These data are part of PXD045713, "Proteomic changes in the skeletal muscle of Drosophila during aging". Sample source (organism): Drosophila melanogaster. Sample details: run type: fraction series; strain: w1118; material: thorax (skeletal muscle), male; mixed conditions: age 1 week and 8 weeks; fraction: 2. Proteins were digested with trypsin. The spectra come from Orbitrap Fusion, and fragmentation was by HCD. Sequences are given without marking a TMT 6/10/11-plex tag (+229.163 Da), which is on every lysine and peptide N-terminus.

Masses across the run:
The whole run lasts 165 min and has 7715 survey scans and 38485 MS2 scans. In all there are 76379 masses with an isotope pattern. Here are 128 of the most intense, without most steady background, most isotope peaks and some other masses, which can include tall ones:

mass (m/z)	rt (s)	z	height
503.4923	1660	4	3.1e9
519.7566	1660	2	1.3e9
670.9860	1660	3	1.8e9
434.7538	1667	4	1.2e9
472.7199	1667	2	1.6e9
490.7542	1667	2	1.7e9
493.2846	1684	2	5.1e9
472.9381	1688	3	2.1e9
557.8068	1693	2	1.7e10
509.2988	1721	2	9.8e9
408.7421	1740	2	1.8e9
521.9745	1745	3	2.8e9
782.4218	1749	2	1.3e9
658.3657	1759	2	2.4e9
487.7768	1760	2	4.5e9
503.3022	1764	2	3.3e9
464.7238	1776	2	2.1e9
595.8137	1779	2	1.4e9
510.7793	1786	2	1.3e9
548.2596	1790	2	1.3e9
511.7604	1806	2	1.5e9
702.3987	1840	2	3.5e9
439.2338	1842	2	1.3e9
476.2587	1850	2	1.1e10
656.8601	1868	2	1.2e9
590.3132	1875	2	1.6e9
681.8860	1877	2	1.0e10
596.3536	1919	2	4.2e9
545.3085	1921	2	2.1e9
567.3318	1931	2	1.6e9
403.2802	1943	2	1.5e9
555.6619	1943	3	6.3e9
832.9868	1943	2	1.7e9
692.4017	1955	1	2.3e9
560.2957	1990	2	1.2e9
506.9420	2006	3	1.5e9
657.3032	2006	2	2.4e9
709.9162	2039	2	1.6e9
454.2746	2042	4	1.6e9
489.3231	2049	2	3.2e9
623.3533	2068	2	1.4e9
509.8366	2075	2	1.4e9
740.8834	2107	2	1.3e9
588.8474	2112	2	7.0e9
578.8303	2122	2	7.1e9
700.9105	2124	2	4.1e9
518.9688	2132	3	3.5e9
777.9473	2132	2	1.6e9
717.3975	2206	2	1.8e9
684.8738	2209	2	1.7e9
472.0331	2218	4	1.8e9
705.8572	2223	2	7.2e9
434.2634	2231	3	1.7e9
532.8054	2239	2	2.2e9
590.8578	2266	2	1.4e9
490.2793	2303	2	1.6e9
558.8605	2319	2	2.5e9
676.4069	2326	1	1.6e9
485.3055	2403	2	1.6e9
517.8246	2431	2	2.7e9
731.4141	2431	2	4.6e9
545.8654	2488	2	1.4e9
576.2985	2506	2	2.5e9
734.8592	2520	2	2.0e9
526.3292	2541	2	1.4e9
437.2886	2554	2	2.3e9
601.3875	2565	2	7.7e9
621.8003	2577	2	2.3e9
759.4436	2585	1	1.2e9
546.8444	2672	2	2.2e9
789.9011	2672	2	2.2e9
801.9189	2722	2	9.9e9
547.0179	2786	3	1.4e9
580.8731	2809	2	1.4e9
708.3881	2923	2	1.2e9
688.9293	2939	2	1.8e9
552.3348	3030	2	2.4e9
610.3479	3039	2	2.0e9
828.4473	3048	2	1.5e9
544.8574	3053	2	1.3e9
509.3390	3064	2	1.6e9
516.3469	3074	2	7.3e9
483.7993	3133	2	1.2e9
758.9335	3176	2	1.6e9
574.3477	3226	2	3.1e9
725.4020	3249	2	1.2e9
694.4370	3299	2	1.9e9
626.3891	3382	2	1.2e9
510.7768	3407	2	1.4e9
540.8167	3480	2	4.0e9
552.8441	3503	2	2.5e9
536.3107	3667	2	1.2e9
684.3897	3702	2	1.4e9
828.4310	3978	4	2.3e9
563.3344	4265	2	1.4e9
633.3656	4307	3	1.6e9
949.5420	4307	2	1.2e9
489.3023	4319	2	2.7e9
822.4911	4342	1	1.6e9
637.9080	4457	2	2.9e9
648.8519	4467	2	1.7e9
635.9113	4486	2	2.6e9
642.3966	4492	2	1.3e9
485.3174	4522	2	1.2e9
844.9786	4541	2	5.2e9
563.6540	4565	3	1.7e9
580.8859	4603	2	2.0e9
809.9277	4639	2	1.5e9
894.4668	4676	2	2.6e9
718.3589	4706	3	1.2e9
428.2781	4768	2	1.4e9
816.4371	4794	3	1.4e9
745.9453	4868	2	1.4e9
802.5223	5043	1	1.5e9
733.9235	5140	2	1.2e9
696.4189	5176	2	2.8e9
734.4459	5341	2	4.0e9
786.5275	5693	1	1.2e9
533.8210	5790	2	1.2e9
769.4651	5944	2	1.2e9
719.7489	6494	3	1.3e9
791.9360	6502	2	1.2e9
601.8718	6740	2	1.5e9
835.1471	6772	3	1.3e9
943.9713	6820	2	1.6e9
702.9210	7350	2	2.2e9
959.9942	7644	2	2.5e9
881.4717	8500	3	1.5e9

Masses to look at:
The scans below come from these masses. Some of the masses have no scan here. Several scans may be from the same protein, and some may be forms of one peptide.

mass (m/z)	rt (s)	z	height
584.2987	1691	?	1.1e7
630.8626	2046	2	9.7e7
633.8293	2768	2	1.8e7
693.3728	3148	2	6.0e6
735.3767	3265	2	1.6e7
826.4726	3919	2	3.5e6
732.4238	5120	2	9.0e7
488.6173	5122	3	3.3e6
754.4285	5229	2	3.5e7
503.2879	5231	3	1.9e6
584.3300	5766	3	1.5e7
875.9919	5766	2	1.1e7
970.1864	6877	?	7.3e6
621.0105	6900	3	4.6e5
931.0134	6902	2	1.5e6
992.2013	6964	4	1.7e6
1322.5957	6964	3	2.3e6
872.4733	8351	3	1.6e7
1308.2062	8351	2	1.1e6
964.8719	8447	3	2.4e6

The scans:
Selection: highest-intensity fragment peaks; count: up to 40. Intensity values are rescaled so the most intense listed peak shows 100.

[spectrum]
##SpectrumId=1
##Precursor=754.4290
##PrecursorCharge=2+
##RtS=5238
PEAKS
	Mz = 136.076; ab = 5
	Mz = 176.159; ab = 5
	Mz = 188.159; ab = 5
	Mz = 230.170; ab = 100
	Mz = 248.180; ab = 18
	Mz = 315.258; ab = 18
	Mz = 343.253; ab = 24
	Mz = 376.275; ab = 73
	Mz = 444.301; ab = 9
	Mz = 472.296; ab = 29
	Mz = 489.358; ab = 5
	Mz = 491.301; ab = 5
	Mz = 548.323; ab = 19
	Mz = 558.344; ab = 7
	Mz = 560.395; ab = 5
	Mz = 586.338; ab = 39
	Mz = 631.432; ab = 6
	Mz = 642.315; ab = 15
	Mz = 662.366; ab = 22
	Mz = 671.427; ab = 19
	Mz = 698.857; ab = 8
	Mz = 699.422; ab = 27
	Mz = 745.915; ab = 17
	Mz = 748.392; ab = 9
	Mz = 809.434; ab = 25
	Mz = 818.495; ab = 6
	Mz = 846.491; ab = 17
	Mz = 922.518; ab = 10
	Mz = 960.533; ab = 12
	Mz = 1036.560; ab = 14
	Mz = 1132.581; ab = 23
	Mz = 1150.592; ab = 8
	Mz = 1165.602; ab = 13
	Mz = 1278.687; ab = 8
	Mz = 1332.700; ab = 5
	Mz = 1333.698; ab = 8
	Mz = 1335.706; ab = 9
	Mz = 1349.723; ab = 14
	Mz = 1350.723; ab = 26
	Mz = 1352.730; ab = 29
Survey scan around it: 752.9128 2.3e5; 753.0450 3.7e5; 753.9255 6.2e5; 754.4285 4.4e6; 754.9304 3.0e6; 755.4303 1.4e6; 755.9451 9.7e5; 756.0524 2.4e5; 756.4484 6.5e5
Peaks accounted for: 376.275 y1 | 491.301 y2 | 548.323 y3 | 662.366 y4 | 809.434 y5 | 922.518 y6 | 1036.560 y7 | 1165.602 y8 | 343.253 b1 | 472.296 b2 | 586.338 b3 | 699.422 b4 | 846.491 b5 | 960.533 b6 | 1132.581 b8 | 315.258 a1 | 444.301 a2 | 558.344 a3 | 671.427 a4 | 818.495 a5 | 745.915 p-NH3++ | 230.170 tag ion
Peptide call: LENLFNGDK
Estimated probability: 99%
From: Juvenile hormone binding protein 3, isoform A (Jhbp3, Q9VN71)

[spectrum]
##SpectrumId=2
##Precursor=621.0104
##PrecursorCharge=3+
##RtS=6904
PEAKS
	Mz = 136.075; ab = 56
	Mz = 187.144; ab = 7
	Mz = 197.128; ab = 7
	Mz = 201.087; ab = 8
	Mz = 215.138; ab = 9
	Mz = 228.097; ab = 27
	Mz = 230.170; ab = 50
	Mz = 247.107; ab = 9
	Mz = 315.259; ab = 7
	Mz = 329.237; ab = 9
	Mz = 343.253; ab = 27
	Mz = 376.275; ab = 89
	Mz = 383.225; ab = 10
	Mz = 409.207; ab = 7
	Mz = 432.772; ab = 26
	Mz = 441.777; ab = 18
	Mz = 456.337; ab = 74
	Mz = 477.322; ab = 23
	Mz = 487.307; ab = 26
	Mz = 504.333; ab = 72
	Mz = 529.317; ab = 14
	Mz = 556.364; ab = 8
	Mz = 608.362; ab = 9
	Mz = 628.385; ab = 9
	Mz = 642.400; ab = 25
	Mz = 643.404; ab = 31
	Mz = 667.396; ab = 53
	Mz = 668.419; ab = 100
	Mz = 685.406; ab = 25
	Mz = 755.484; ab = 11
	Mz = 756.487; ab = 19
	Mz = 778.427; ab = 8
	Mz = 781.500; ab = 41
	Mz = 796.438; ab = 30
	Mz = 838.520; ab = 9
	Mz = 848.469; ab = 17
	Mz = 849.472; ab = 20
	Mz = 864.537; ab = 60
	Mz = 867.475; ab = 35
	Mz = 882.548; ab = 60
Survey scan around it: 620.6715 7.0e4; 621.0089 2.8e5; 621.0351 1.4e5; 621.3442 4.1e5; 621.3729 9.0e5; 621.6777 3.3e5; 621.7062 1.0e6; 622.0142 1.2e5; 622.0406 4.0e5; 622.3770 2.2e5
Peaks accounted for: 376.275 y1 | 477.322 y2 | 608.362 y3 | 329.237 b1 | 556.364 b3 | 685.406 b4 | 848.469 b5 | 667.396 b4-H2O | 136.075 immonium Y | 230.170 tag ion
Peptide call: VLNEYIEYMTK
Estimated probability: 99%
From: Neprilysin-3 (Nep3, Q9W5Y0)
Probably co-isolated: LLPDITIAEYQK/3 at m/z 621.37, with 456.337 b2 | 504.333 y2 | 668.419 b4 | 781.500 b5 | 796.438 y4 | 867.475 y5 | 882.548 b6

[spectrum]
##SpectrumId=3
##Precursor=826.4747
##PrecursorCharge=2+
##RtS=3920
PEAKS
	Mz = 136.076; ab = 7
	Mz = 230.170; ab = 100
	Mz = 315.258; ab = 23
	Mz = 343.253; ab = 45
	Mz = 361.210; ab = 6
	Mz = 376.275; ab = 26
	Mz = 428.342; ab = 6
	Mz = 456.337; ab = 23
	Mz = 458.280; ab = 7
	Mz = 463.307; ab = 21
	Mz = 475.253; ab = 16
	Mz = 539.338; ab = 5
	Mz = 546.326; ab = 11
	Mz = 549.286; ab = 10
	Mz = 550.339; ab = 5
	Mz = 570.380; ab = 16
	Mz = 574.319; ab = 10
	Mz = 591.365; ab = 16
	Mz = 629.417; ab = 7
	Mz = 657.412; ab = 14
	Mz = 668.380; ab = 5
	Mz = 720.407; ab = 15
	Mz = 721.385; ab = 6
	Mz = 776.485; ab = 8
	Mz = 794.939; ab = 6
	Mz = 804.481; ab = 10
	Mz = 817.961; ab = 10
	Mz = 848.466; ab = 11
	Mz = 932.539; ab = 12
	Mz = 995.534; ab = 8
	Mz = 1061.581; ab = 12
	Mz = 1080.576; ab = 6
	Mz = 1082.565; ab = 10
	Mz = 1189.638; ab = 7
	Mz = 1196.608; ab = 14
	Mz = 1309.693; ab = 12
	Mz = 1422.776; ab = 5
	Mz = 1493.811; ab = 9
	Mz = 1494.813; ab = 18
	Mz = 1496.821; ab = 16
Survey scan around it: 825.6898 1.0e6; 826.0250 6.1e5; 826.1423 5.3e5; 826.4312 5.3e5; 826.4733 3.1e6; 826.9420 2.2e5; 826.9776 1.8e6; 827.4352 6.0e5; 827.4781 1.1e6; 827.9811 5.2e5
Peaks accounted for: 376.275 y1 | 463.307 y2 | 591.365 y3 | 720.407 y4 | 848.466 y5 | 995.534 y6 | 1082.565 y7 | 1196.608 y8 | 1309.693 y9 | 343.253 b1 | 456.337 b2 | 570.380 b3 | 657.412 b4 | 804.481 b5 | 932.539 b6 | 1061.581 b7 | 1189.638 b8 | 315.258 a1 | 428.342 a2 | 629.417 a4 | 776.485 a5 | 817.961 p-NH3++ | 230.170 tag ion
Peptide call: LINSFQEQSK
Estimated probability: 99%
From: histone deacetylase (HDAC4, M9PHQ2)

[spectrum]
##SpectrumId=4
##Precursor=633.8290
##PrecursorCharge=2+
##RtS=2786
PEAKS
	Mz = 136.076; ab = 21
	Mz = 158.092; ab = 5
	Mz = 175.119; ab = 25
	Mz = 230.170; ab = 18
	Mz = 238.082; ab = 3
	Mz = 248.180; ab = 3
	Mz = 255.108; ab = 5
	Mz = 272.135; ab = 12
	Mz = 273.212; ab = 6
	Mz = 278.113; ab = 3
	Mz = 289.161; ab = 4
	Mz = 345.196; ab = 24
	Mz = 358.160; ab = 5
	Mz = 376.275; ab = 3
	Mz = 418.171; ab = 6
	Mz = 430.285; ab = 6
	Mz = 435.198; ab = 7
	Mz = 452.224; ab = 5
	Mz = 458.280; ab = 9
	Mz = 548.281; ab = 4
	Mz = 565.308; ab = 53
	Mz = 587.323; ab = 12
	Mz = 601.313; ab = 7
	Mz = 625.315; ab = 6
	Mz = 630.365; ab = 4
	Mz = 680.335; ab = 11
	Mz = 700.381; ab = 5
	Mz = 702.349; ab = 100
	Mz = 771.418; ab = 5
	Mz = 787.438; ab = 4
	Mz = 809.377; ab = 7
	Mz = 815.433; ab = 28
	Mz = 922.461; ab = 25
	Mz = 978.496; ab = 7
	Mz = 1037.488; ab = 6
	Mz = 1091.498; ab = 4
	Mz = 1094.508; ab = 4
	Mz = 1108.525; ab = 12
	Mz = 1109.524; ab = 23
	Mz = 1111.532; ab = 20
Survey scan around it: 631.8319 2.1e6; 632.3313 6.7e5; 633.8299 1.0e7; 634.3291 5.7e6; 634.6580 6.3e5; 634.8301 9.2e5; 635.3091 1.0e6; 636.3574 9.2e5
Peaks accounted for: 175.119 y1 | 289.161 y2 | 452.224 y3 | 565.308 y4 | 680.335 y5 | 809.377 y6 | 922.461 y7 | 345.196 b1 | 458.280 b2 | 587.323 b3 | 702.349 b4 | 815.433 b5 | 978.496 b6 | 158.092 y1-NH3 | 272.135 y2-NH3 | 435.198 y3-NH3 | 548.281 y4-NH3 | 430.285 a2 | 787.438 a5 | 625.315 p-NH3++ | 278.113 internal-YN | 358.160 internal-IED | 136.076 immonium Y | 230.170 tag ion
Peptide call: DIEDIYNR
Estimated probability: 99%
From: glutaminase (Gls, Q1RL13)

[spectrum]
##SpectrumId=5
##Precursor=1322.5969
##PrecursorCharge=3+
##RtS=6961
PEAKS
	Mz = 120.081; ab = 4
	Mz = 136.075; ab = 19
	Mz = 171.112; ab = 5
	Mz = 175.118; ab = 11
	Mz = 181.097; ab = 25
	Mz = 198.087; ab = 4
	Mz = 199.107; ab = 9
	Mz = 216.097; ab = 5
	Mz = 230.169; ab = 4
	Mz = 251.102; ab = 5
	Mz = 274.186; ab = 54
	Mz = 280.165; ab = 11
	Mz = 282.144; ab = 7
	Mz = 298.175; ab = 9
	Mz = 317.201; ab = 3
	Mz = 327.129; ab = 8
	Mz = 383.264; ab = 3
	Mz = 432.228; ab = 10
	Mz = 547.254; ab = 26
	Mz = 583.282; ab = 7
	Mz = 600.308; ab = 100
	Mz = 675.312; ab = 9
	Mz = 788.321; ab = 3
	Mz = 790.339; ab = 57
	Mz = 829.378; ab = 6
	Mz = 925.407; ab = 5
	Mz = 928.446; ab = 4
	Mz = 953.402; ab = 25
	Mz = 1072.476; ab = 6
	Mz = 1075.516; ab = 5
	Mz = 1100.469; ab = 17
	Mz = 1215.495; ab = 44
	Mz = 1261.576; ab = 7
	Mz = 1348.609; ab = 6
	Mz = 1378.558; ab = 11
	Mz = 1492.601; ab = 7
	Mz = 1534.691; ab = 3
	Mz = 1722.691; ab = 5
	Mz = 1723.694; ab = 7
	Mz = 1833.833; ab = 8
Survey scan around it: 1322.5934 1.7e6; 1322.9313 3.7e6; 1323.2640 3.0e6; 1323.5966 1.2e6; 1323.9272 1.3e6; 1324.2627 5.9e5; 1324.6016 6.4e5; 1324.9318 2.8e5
Peaks accounted for: 175.118 y1 | 274.186 y2 | 600.308 y5 | 829.378 y7 | 928.446 y8 | 1075.516 y9 | 1261.576 y11 | 1348.609 y12 | 1534.691 y13 | 1833.833 y16 | 317.201 b1 | 432.228 b2 | 547.254 b3 | 675.312 b4 | 790.339 b5 | 953.402 b6 | 1100.469 b7 | 1215.495 b8 | 1378.558 b9 | 1492.601 b10 | 1722.691 b12 | 583.282 y5-NH3 | 925.407 a6 | 1072.476 a7 | 171.112 internal-PT-CO | 181.097 internal-PT-H2O | 198.087 internal-NT-H2O | 199.107 internal-PT | 216.097 internal-NT | 280.165 internal-PTV-H2O | 298.175 internal-PTV | 327.129 internal-NDP | 120.081 immonium F | 136.075 immonium Y | 230.169 tag ion | 1723.694 b12 isotope
Peptide call: SDDQDYFDYNTEPTVLPTTWSGEFVNDPNDVR
Estimated probability: 99%
From: GEO02102p1 (CG13335, Q8IH23)

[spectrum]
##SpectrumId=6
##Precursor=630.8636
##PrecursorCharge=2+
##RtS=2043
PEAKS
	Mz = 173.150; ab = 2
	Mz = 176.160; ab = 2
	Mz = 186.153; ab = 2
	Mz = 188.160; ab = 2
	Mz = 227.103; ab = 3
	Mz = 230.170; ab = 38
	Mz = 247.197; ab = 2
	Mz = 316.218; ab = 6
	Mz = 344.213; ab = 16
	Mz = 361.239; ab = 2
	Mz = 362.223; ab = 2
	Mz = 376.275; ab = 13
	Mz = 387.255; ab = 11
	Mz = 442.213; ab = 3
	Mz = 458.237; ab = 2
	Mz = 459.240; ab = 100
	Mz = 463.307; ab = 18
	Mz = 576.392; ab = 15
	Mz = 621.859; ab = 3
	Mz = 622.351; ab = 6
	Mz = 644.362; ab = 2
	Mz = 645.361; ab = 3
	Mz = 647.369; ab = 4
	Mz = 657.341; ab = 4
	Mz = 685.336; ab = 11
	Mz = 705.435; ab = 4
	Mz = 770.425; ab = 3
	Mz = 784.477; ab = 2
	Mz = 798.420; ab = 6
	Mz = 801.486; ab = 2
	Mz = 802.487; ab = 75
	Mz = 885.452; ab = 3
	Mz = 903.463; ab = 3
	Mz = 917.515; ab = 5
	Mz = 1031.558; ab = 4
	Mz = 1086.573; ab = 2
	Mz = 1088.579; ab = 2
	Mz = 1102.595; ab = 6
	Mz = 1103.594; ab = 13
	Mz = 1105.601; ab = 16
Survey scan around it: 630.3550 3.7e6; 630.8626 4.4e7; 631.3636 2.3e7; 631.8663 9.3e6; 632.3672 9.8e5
Peaks accounted for: 376.275 y1 | 463.307 y2 | 576.392 y3 | 705.435 y4 | 802.487 y5 | 917.515 y6 | 344.213 b1 | 459.240 b2 | 685.336 b4 | 798.420 b5 | 885.452 b6 | 784.477 y5-H2O | 442.213 b2-NH3 | 316.218 a1 | 657.341 a4 | 770.425 a5 | 621.859 p-H2O++ | 622.351 p-NH3++ | 227.103 internal-PE | 230.170 tag ion
Peptide call: NDPELSK
Estimated probability: 99%
From: Juvenile hormone binding protein 3, isoform A (Jhbp3, Q9VN71)

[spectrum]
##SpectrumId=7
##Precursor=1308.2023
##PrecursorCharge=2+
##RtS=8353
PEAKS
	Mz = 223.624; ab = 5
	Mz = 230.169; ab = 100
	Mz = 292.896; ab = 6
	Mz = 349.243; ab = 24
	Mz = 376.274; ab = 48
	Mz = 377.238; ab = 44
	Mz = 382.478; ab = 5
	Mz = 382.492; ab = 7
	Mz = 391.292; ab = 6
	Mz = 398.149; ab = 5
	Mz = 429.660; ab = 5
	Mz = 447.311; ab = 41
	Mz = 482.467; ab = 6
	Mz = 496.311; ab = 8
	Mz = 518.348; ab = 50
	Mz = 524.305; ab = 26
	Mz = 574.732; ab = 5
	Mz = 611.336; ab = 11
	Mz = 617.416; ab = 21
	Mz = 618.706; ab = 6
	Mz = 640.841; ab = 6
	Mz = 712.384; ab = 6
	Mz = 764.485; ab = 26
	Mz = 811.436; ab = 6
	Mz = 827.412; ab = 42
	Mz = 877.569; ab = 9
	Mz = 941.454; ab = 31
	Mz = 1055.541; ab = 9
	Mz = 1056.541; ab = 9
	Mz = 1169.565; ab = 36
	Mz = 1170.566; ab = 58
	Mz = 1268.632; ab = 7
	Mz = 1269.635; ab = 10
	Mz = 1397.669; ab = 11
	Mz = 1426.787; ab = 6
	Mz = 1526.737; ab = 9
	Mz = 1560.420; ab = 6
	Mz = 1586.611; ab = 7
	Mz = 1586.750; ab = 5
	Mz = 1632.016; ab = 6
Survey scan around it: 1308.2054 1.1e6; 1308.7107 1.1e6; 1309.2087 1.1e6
Peaks accounted for: 376.274 y1 | 447.311 y2 | 518.348 y3 | 617.416 y4 | 764.485 y5 | 877.569 y6 | 377.238 b1 | 524.305 b2 | 611.336 b3 | 712.384 b4 | 827.412 b5 | 941.454 b6 | 1169.565 b8 | 1268.632 b9 | 1397.669 b10 | 349.243 a1 | 496.311 a2 | 230.169 tag ion | 1269.635 b9 isotope
Peptide call: FFSTDNLDVEQNVLFVAAK
Estimated probability: 99%
From: GM02445p (Dmel\CG11679, Q9VXQ8)

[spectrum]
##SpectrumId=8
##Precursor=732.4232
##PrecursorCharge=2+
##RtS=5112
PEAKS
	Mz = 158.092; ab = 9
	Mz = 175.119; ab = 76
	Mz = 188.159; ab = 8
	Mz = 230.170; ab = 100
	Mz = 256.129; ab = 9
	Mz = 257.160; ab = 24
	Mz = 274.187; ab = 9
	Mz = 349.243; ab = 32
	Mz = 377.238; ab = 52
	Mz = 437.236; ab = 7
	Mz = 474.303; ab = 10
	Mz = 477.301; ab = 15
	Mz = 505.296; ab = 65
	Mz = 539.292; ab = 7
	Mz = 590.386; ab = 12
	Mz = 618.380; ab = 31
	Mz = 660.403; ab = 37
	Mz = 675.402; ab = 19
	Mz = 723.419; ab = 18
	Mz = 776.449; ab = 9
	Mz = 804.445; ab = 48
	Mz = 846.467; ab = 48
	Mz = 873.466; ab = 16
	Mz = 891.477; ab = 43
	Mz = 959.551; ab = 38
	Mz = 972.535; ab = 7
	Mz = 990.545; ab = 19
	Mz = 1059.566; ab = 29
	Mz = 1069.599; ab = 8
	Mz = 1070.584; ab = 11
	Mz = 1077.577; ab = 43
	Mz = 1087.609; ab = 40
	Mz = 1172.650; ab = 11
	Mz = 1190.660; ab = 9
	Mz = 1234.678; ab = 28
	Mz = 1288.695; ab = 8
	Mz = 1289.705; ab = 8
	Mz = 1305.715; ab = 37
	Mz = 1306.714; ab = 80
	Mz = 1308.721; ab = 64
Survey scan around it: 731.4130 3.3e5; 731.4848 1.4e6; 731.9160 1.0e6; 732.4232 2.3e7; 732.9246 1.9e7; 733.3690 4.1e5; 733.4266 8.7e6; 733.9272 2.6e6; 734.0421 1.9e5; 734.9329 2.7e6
Peaks accounted for: 175.119 y1 | 274.187 y2 | 474.303 y4 | 660.403 y6 | 846.467 y8 | 959.551 y9 | 1087.609 y10 | 377.238 b1 | 505.296 b2 | 618.380 b3 | 675.402 b4 | 804.445 b5 | 891.477 b6 | 990.545 b7 | 1077.577 b8 | 1190.660 b9 | 158.092 y1-NH3 | 257.160 y2-NH3 | 1069.599 y10-H2O | 1070.584 y10-NH3 | 873.466 b6-H2O | 972.535 b7-H2O | 1059.566 b8-H2O | 1172.650 b9-H2O | 349.243 a1 | 477.301 a2 | 590.386 a3 | 776.449 a5 | 723.419 p-H2O++ | 230.170 tag ion
Peptide call: FQLGESVSIVR
Estimated probability: 99%
From: Glutathione S transferase T1 (GstT1, Q7K0B6)

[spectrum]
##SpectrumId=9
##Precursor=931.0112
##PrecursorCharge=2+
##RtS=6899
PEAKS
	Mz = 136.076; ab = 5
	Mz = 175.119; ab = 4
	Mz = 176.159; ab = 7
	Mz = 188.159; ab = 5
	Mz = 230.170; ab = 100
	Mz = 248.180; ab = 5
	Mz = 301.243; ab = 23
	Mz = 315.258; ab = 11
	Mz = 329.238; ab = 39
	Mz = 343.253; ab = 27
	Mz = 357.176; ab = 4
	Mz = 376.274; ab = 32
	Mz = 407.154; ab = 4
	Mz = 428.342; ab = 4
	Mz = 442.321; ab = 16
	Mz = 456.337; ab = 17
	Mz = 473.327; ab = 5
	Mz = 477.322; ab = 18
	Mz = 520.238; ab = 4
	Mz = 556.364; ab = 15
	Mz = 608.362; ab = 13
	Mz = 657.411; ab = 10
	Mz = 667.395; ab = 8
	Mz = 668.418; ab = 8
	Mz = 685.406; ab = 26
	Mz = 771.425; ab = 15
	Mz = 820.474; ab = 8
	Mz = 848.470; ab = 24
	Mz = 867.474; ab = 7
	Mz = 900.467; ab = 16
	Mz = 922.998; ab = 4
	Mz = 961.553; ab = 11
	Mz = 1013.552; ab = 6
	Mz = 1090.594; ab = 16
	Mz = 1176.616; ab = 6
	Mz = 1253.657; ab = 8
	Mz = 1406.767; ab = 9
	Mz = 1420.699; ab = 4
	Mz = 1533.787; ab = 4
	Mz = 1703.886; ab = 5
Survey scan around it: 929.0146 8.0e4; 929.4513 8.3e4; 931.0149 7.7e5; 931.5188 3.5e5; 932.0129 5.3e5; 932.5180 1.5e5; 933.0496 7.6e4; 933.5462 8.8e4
The same neutral mass as scan 2, in a different charge state and at about the same time. The peaks in common include scan 2's b1, b3, b4, b5, y1, y2 and y3.
Peaks accounted for: 376.274 y1 | 477.322 y2 | 608.362 y3 | 771.425 y4 | 900.467 y5 | 1013.552 y6 | 1176.616 y7 | 329.238 b1 | 442.321 b2 | 556.364 b3 | 685.406 b4 | 848.470 b5 | 961.553 b6 | 1090.594 b7 | 1253.657 b8 | 667.395 b4-H2O | 301.243 a1 | 657.411 a4 | 820.474 a5 | 357.176 internal-LNE | 407.154 internal-NEY | 520.238 internal-LNEY | 136.076 immonium Y | 230.170 tag ion
Peptide call: VLNEYIEYMTK
Estimated probability: 99%
From: Neprilysin-3 (Nep3, Q9W5Y0)

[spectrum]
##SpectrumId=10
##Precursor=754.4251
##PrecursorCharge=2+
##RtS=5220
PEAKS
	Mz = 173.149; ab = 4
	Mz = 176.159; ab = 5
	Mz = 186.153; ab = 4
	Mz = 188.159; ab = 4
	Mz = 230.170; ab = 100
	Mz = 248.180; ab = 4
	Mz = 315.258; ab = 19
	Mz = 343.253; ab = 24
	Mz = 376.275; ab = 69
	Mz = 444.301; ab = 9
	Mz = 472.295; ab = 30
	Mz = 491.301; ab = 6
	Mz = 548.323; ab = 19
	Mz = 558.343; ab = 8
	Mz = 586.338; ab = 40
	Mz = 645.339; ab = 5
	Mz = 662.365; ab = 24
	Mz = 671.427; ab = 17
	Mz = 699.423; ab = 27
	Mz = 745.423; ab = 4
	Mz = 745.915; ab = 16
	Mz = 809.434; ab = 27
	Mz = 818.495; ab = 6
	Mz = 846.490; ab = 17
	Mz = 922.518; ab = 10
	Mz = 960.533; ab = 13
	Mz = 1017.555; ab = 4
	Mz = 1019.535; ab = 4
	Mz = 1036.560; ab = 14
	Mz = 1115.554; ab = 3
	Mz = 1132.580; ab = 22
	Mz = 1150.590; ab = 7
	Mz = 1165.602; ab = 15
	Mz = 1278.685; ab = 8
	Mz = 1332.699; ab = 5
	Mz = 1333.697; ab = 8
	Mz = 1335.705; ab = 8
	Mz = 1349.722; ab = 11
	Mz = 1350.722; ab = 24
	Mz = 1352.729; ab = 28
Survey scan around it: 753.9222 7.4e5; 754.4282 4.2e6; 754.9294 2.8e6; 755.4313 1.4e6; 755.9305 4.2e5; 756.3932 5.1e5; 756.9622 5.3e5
The same precursor as scan 1 and at about the same time. Recurring here: scan 1's y1, y2, y3, y4, y5, y6, y7 and y8.
Peaks accounted for: 376.275 y1 | 491.301 y2 | 548.323 y3 | 662.365 y4 | 809.434 y5 | 922.518 y6 | 1036.560 y7 | 1165.602 y8 | 343.253 b1 | 472.295 b2 | 586.338 b3 | 699.423 b4 | 846.490 b5 | 960.533 b6 | 1017.555 b7 | 1132.580 b8 | 645.339 y4-NH3 | 1019.535 y7-NH3 | 1115.554 b8-NH3 | 315.258 a1 | 444.301 a2 | 558.343 a3 | 671.427 a4 | 818.495 a5 | 745.423 p-H2O++ | 745.915 p-NH3++ | 230.170 tag ion
Peptide call: LENLFNGDK
Estimated probability: 99%
From: Juvenile hormone binding protein 3, isoform A (Jhbp3, Q9VN71)

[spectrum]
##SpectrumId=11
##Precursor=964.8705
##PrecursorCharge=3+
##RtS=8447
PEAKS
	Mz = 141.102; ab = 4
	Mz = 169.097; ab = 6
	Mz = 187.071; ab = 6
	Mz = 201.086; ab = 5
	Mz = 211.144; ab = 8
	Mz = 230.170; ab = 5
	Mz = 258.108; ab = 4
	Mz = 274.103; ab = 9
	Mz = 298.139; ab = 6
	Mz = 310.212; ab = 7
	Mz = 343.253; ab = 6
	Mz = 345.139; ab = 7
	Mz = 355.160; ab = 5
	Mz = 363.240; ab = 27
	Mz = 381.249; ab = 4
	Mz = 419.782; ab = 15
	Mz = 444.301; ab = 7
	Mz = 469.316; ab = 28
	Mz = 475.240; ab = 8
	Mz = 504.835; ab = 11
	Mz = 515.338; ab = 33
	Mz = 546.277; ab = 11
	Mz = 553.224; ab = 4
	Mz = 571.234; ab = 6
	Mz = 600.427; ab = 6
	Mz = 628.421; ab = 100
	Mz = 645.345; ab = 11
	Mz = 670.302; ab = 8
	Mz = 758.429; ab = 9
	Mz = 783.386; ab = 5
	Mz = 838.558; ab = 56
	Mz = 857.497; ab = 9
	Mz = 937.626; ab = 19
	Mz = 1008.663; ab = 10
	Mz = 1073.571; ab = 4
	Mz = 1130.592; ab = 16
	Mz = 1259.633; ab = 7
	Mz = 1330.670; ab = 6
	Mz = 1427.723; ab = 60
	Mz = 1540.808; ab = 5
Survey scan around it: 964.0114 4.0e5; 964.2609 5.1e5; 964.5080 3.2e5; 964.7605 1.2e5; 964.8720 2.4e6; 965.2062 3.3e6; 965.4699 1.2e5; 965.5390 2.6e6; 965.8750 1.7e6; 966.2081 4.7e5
Peaks accounted for: 475.240 y4 | 546.277 y5 | 645.345 y6 | 758.429 y7 | 857.497 y8 | 1073.571 y10 | 1130.592 y11 | 1259.633 y12 | 1330.670 y13 | 1427.723 y14 | 1540.808 y15 | 343.253 b1 | 444.301 b2 | 515.338 b3 | 628.421 b4 | 838.558 b6 | 937.626 b7 | 1008.663 b8 | 600.427 a4 | 141.102 internal-PA-CO | 169.097 internal-PA | 187.071 internal-GE | 201.086 internal-EA | 211.144 internal-IP | 258.108 internal-GEA | 274.103 internal-SGE | 298.139 internal-PAE | 310.212 internal-PLV | 345.139 internal-ASGE | 355.160 internal-PAEG | 381.249 internal-PLVA | 571.234 internal-PAEGSE | 230.170 tag ion
Peptide call: ITAIPLVASGEALPAEGSEVIVAGWGR
Estimated probability: 99%
From: trypsin (sphe, Q9VXC8)

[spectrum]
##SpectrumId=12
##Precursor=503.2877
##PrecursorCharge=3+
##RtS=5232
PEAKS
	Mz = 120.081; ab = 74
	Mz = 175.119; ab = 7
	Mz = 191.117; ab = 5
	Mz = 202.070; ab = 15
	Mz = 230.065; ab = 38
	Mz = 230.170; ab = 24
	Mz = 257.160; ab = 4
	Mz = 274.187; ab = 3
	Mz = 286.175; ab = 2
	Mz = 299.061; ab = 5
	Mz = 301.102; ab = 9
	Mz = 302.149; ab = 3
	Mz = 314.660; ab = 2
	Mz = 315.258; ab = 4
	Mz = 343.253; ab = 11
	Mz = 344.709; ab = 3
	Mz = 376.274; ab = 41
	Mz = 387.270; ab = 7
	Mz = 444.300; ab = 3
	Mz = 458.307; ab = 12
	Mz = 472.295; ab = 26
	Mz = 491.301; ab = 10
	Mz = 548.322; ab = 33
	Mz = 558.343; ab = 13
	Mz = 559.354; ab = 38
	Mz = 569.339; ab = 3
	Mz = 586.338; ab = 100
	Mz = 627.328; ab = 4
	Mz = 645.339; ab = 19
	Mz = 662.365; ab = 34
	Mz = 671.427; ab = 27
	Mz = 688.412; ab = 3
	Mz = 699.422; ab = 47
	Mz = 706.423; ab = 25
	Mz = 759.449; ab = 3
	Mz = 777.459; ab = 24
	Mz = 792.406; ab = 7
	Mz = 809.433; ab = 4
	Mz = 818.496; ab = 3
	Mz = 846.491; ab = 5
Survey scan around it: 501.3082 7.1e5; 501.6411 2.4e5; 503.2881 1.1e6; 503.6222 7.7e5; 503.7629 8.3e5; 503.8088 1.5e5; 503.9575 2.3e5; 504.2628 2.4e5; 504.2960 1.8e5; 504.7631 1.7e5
Same neutral mass as scan 1, in a different charge state and at about the same time. Shared peaks include scan 1's b3, b4, b5, y1, y2, y3, y4 and y5.
Peaks accounted for: 376.274 y1 | 491.301 y2 | 548.322 y3 | 662.365 y4 | 809.433 y5 | 343.253 b1 | 472.295 b2 | 586.338 b3 | 699.422 b4 | 846.491 b5 | 645.339 y4-NH3 | 792.406 y5-NH3 | 315.258 a1 | 444.300 a2 | 558.343 a3 | 671.427 a4 | 818.496 a5 | 120.081 immonium F | 230.170 tag ion
Peptide call: LENLFNGDK
Estimated probability: 99%
From: Juvenile hormone binding protein 3, isoform A (Jhbp3, Q9VN71)

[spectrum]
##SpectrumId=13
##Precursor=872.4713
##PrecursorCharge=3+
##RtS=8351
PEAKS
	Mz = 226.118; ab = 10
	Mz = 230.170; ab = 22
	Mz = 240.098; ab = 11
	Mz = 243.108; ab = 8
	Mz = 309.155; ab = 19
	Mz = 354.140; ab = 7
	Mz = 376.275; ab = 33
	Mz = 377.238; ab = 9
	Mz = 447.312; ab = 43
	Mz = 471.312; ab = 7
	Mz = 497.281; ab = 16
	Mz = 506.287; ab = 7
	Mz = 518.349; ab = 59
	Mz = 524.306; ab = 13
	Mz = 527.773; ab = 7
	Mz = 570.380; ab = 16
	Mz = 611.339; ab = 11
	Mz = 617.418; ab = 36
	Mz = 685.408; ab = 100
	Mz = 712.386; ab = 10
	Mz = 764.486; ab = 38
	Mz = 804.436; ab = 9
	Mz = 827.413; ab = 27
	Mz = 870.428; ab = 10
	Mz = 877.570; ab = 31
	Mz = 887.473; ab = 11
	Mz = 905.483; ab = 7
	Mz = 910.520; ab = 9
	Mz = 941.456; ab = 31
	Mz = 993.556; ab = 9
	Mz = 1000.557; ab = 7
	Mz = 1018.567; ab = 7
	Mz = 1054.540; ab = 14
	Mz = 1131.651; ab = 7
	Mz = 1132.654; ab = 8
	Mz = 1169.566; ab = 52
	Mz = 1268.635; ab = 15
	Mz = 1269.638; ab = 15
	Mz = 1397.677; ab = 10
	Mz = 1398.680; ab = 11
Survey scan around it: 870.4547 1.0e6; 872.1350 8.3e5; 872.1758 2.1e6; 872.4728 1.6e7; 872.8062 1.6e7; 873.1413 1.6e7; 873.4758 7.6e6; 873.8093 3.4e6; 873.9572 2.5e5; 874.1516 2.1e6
The same neutral mass as scan 7, at another charge and at about the same time. Shared peaks include scan 7's b9, b10, y1, y2, y3, y4, y5 and y6.
Peaks accounted for: 376.275 y1 | 447.312 y2 | 518.349 y3 | 617.418 y4 | 764.486 y5 | 877.570 y6 | 377.238 b1 | 524.306 b2 | 611.339 b3 | 712.386 b4 | 827.413 b5 | 941.456 b6 | 1054.540 b7 | 1169.566 b8 | 1268.635 b9 | 1397.677 b10 | 243.108 internal-QN | 230.170 tag ion | 1269.638 b9 isotope | 1398.680 b10 isotope
Peptide call: FFSTDNLDVEQNVLFVAAK
Estimated probability: 99%
From: GM02445p (Dmel\CG11679, Q9VXQ8)

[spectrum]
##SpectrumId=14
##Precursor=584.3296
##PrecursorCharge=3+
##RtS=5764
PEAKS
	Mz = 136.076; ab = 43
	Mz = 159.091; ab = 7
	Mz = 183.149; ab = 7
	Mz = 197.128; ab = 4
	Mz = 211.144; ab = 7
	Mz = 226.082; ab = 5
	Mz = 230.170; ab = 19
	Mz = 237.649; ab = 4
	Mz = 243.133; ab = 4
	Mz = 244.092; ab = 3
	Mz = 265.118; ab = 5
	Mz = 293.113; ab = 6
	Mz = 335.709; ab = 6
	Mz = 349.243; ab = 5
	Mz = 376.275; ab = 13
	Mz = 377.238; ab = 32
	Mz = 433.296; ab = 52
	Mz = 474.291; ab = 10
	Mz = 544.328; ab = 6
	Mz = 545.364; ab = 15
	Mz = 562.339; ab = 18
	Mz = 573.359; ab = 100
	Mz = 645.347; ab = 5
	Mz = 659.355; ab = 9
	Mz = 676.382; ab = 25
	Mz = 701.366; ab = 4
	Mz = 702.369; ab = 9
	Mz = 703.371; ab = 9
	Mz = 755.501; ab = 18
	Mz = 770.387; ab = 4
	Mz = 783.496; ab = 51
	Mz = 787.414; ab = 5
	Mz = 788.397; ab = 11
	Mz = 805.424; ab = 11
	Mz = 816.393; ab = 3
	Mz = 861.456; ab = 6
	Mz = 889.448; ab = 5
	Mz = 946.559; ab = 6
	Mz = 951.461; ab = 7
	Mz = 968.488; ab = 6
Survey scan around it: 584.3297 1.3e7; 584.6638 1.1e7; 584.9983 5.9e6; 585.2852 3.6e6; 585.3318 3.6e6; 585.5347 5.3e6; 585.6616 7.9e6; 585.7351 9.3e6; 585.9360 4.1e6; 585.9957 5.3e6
Peaks accounted for: 376.275 y1 | 433.296 y2 | 562.339 y3 | 676.382 y4 | 805.424 y5 | 968.488 y6 | 377.238 b1 | 474.291 b2 | 573.359 b3 | 783.496 b5 | 946.559 b6 | 544.328 y3-H2O | 659.355 y4-NH3 | 787.414 y5-H2O | 788.397 y5-NH3 | 951.461 y6-NH3 | 349.243 a1 | 545.364 a3 | 755.501 a5 | 183.149 internal-PL-CO | 197.128 internal-PV | 211.144 internal-PL | 226.082 internal-EN-H2O | 244.092 internal-EN | 265.118 internal-YE-CO | 293.113 internal-YE | 136.076 immonium Y | 230.170 tag ion
Peptide call: FPVPLYENEGK
Estimated probability: 99%
From: Protein rogdi (rogdi, Q9VVE2)

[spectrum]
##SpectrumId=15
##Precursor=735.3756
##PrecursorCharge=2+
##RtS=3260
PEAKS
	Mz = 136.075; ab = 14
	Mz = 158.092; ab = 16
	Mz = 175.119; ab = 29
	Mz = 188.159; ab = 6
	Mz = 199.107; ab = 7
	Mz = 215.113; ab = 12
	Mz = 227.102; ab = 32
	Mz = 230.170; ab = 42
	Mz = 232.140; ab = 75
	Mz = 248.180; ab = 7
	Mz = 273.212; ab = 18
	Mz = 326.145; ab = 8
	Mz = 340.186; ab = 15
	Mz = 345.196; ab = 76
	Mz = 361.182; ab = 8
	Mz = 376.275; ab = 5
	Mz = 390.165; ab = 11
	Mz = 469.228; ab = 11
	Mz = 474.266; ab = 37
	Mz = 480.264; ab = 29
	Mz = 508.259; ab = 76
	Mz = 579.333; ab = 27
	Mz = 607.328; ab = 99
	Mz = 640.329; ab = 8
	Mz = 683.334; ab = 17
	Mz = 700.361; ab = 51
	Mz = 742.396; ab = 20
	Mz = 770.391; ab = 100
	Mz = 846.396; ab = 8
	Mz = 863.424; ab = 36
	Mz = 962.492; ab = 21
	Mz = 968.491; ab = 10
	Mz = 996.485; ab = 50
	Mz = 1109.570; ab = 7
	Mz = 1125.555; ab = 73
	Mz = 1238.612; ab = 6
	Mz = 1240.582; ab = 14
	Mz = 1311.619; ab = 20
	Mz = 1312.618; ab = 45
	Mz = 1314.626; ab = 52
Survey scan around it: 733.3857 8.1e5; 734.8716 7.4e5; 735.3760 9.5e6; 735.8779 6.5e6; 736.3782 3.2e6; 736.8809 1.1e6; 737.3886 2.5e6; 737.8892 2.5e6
Peaks accounted for: 175.119 y1 | 232.140 y2 | 361.182 y3 | 474.266 y4 | 700.361 y6 | 863.424 y7 | 962.492 y8 | 1125.555 y9 | 345.196 b1 | 508.259 b2 | 607.328 b3 | 770.391 b4 | 996.485 b6 | 1109.570 b7 | 1238.612 b8 | 158.092 y1-NH3 | 215.113 y2-NH3 | 683.334 y6-NH3 | 846.396 y7-NH3 | 480.264 a2 | 579.333 a3 | 742.396 a4 | 968.491 a6 | 199.107 internal-PE-CO | 227.102 internal-PE | 340.186 internal-PEI | 390.165 internal-YPE | 469.228 internal-PEIE | 136.075 immonium Y | 230.170 tag ion
Peptide call: DYVYPEIEGR
Estimated probability: 99%
From: 5'-nucleotidase (NT5E-2, Q8SZY4)

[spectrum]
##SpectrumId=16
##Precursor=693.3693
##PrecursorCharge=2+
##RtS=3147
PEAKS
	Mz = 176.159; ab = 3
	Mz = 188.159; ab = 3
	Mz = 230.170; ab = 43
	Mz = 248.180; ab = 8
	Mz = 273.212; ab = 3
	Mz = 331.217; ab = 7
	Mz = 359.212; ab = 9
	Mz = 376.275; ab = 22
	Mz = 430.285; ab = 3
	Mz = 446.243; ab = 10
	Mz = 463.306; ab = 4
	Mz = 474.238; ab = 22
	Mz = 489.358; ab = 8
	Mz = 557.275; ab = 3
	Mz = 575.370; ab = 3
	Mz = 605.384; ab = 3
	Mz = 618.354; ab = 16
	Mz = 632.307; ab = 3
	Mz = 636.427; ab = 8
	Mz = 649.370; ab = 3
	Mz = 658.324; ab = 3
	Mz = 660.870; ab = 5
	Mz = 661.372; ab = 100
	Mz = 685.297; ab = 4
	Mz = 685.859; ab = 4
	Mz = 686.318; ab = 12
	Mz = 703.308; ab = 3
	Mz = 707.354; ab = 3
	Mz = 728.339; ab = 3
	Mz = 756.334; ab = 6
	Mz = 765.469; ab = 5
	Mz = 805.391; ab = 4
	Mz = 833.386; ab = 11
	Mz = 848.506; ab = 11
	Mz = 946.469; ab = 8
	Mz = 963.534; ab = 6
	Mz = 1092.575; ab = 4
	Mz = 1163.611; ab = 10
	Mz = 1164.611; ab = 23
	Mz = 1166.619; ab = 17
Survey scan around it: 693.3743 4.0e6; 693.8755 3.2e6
Peaks accounted for: 376.275 y1 | 489.358 y2 | 636.427 y3 | 765.469 y4 | 359.212 b1 | 474.238 b2 | 848.506 y5-CH4SO | 963.534 y6-CH4SO | 557.275 b3-CH4SO | 686.318 b4-CH4SO | 833.386 b5-CH4SO | 946.469 b6-CH4SO | 331.217 a1 | 446.243 a2 | 661.372 p-CH4SO++ | 230.170 tag ion
Peptide call: EDM(ox)EFLK
Estimated probability: 99%
From: Uncharacterized protein, isoform A (Dmel\CG7646, Q9VW66)

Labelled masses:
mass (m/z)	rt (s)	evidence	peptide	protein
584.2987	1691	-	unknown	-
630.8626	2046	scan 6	NDPELSK	Jhbp3
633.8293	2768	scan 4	DIEDIYNR	Gls
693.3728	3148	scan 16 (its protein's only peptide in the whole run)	EDM(ox)EFLK	Uncharacterized protein, isoform A (Q9VW66) (rests on one peptide)
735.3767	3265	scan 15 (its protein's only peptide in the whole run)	DYVYPEIEGR	NT5E-2 (rests on one peptide)
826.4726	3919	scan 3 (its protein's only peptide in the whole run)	LINSFQEQSK	HDAC4 (rests on one peptide)
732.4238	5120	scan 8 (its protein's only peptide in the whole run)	FQLGESVSIVR	GstT1 (rests on one peptide)
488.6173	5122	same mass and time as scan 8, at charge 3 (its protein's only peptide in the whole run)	FQLGESVSIVR	GstT1 (rests on one peptide)
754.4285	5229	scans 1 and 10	LENLFNGDK	Jhbp3
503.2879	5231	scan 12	LENLFNGDK	Jhbp3
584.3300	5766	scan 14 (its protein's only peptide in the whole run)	FPVPLYENEGK	rogdi (rests on one peptide)
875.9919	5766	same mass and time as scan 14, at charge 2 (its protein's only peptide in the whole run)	FPVPLYENEGK	rogdi (rests on one peptide)
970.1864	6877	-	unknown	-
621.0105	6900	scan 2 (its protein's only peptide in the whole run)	VLNEYIEYMTK	Nep3 (rests on one peptide)
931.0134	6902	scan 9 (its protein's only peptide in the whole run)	VLNEYIEYMTK	Nep3 (rests on one peptide)
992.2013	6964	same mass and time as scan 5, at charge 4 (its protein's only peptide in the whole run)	SDDQDYFDYNTEPTVLPTTWSGEFVNDPNDVR	GEO02102p1 (Q8IH23) (rests on one peptide)
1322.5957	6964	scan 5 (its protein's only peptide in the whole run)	SDDQDYFDYNTEPTVLPTTWSGEFVNDPNDVR	GEO02102p1 (Q8IH23) (rests on one peptide)
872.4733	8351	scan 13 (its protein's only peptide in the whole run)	FFSTDNLDVEQNVLFVAAK	GM02445p (Q9VXQ8) (rests on one peptide)
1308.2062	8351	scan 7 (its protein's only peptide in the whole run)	FFSTDNLDVEQNVLFVAAK	GM02445p (Q9VXQ8) (rests on one peptide)
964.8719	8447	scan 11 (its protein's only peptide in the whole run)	ITAIPLVASGEALPAEGSEVIVAGWGR	sphe (rests on one peptide)

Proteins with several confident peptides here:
- Scans 1, 6, 10 and 12: 2 peptides of Juvenile hormone binding protein 3, isoform A (Jhbp3, Q9VN71). These scans cover residues 33-39 and 186-194 of its 246 residues.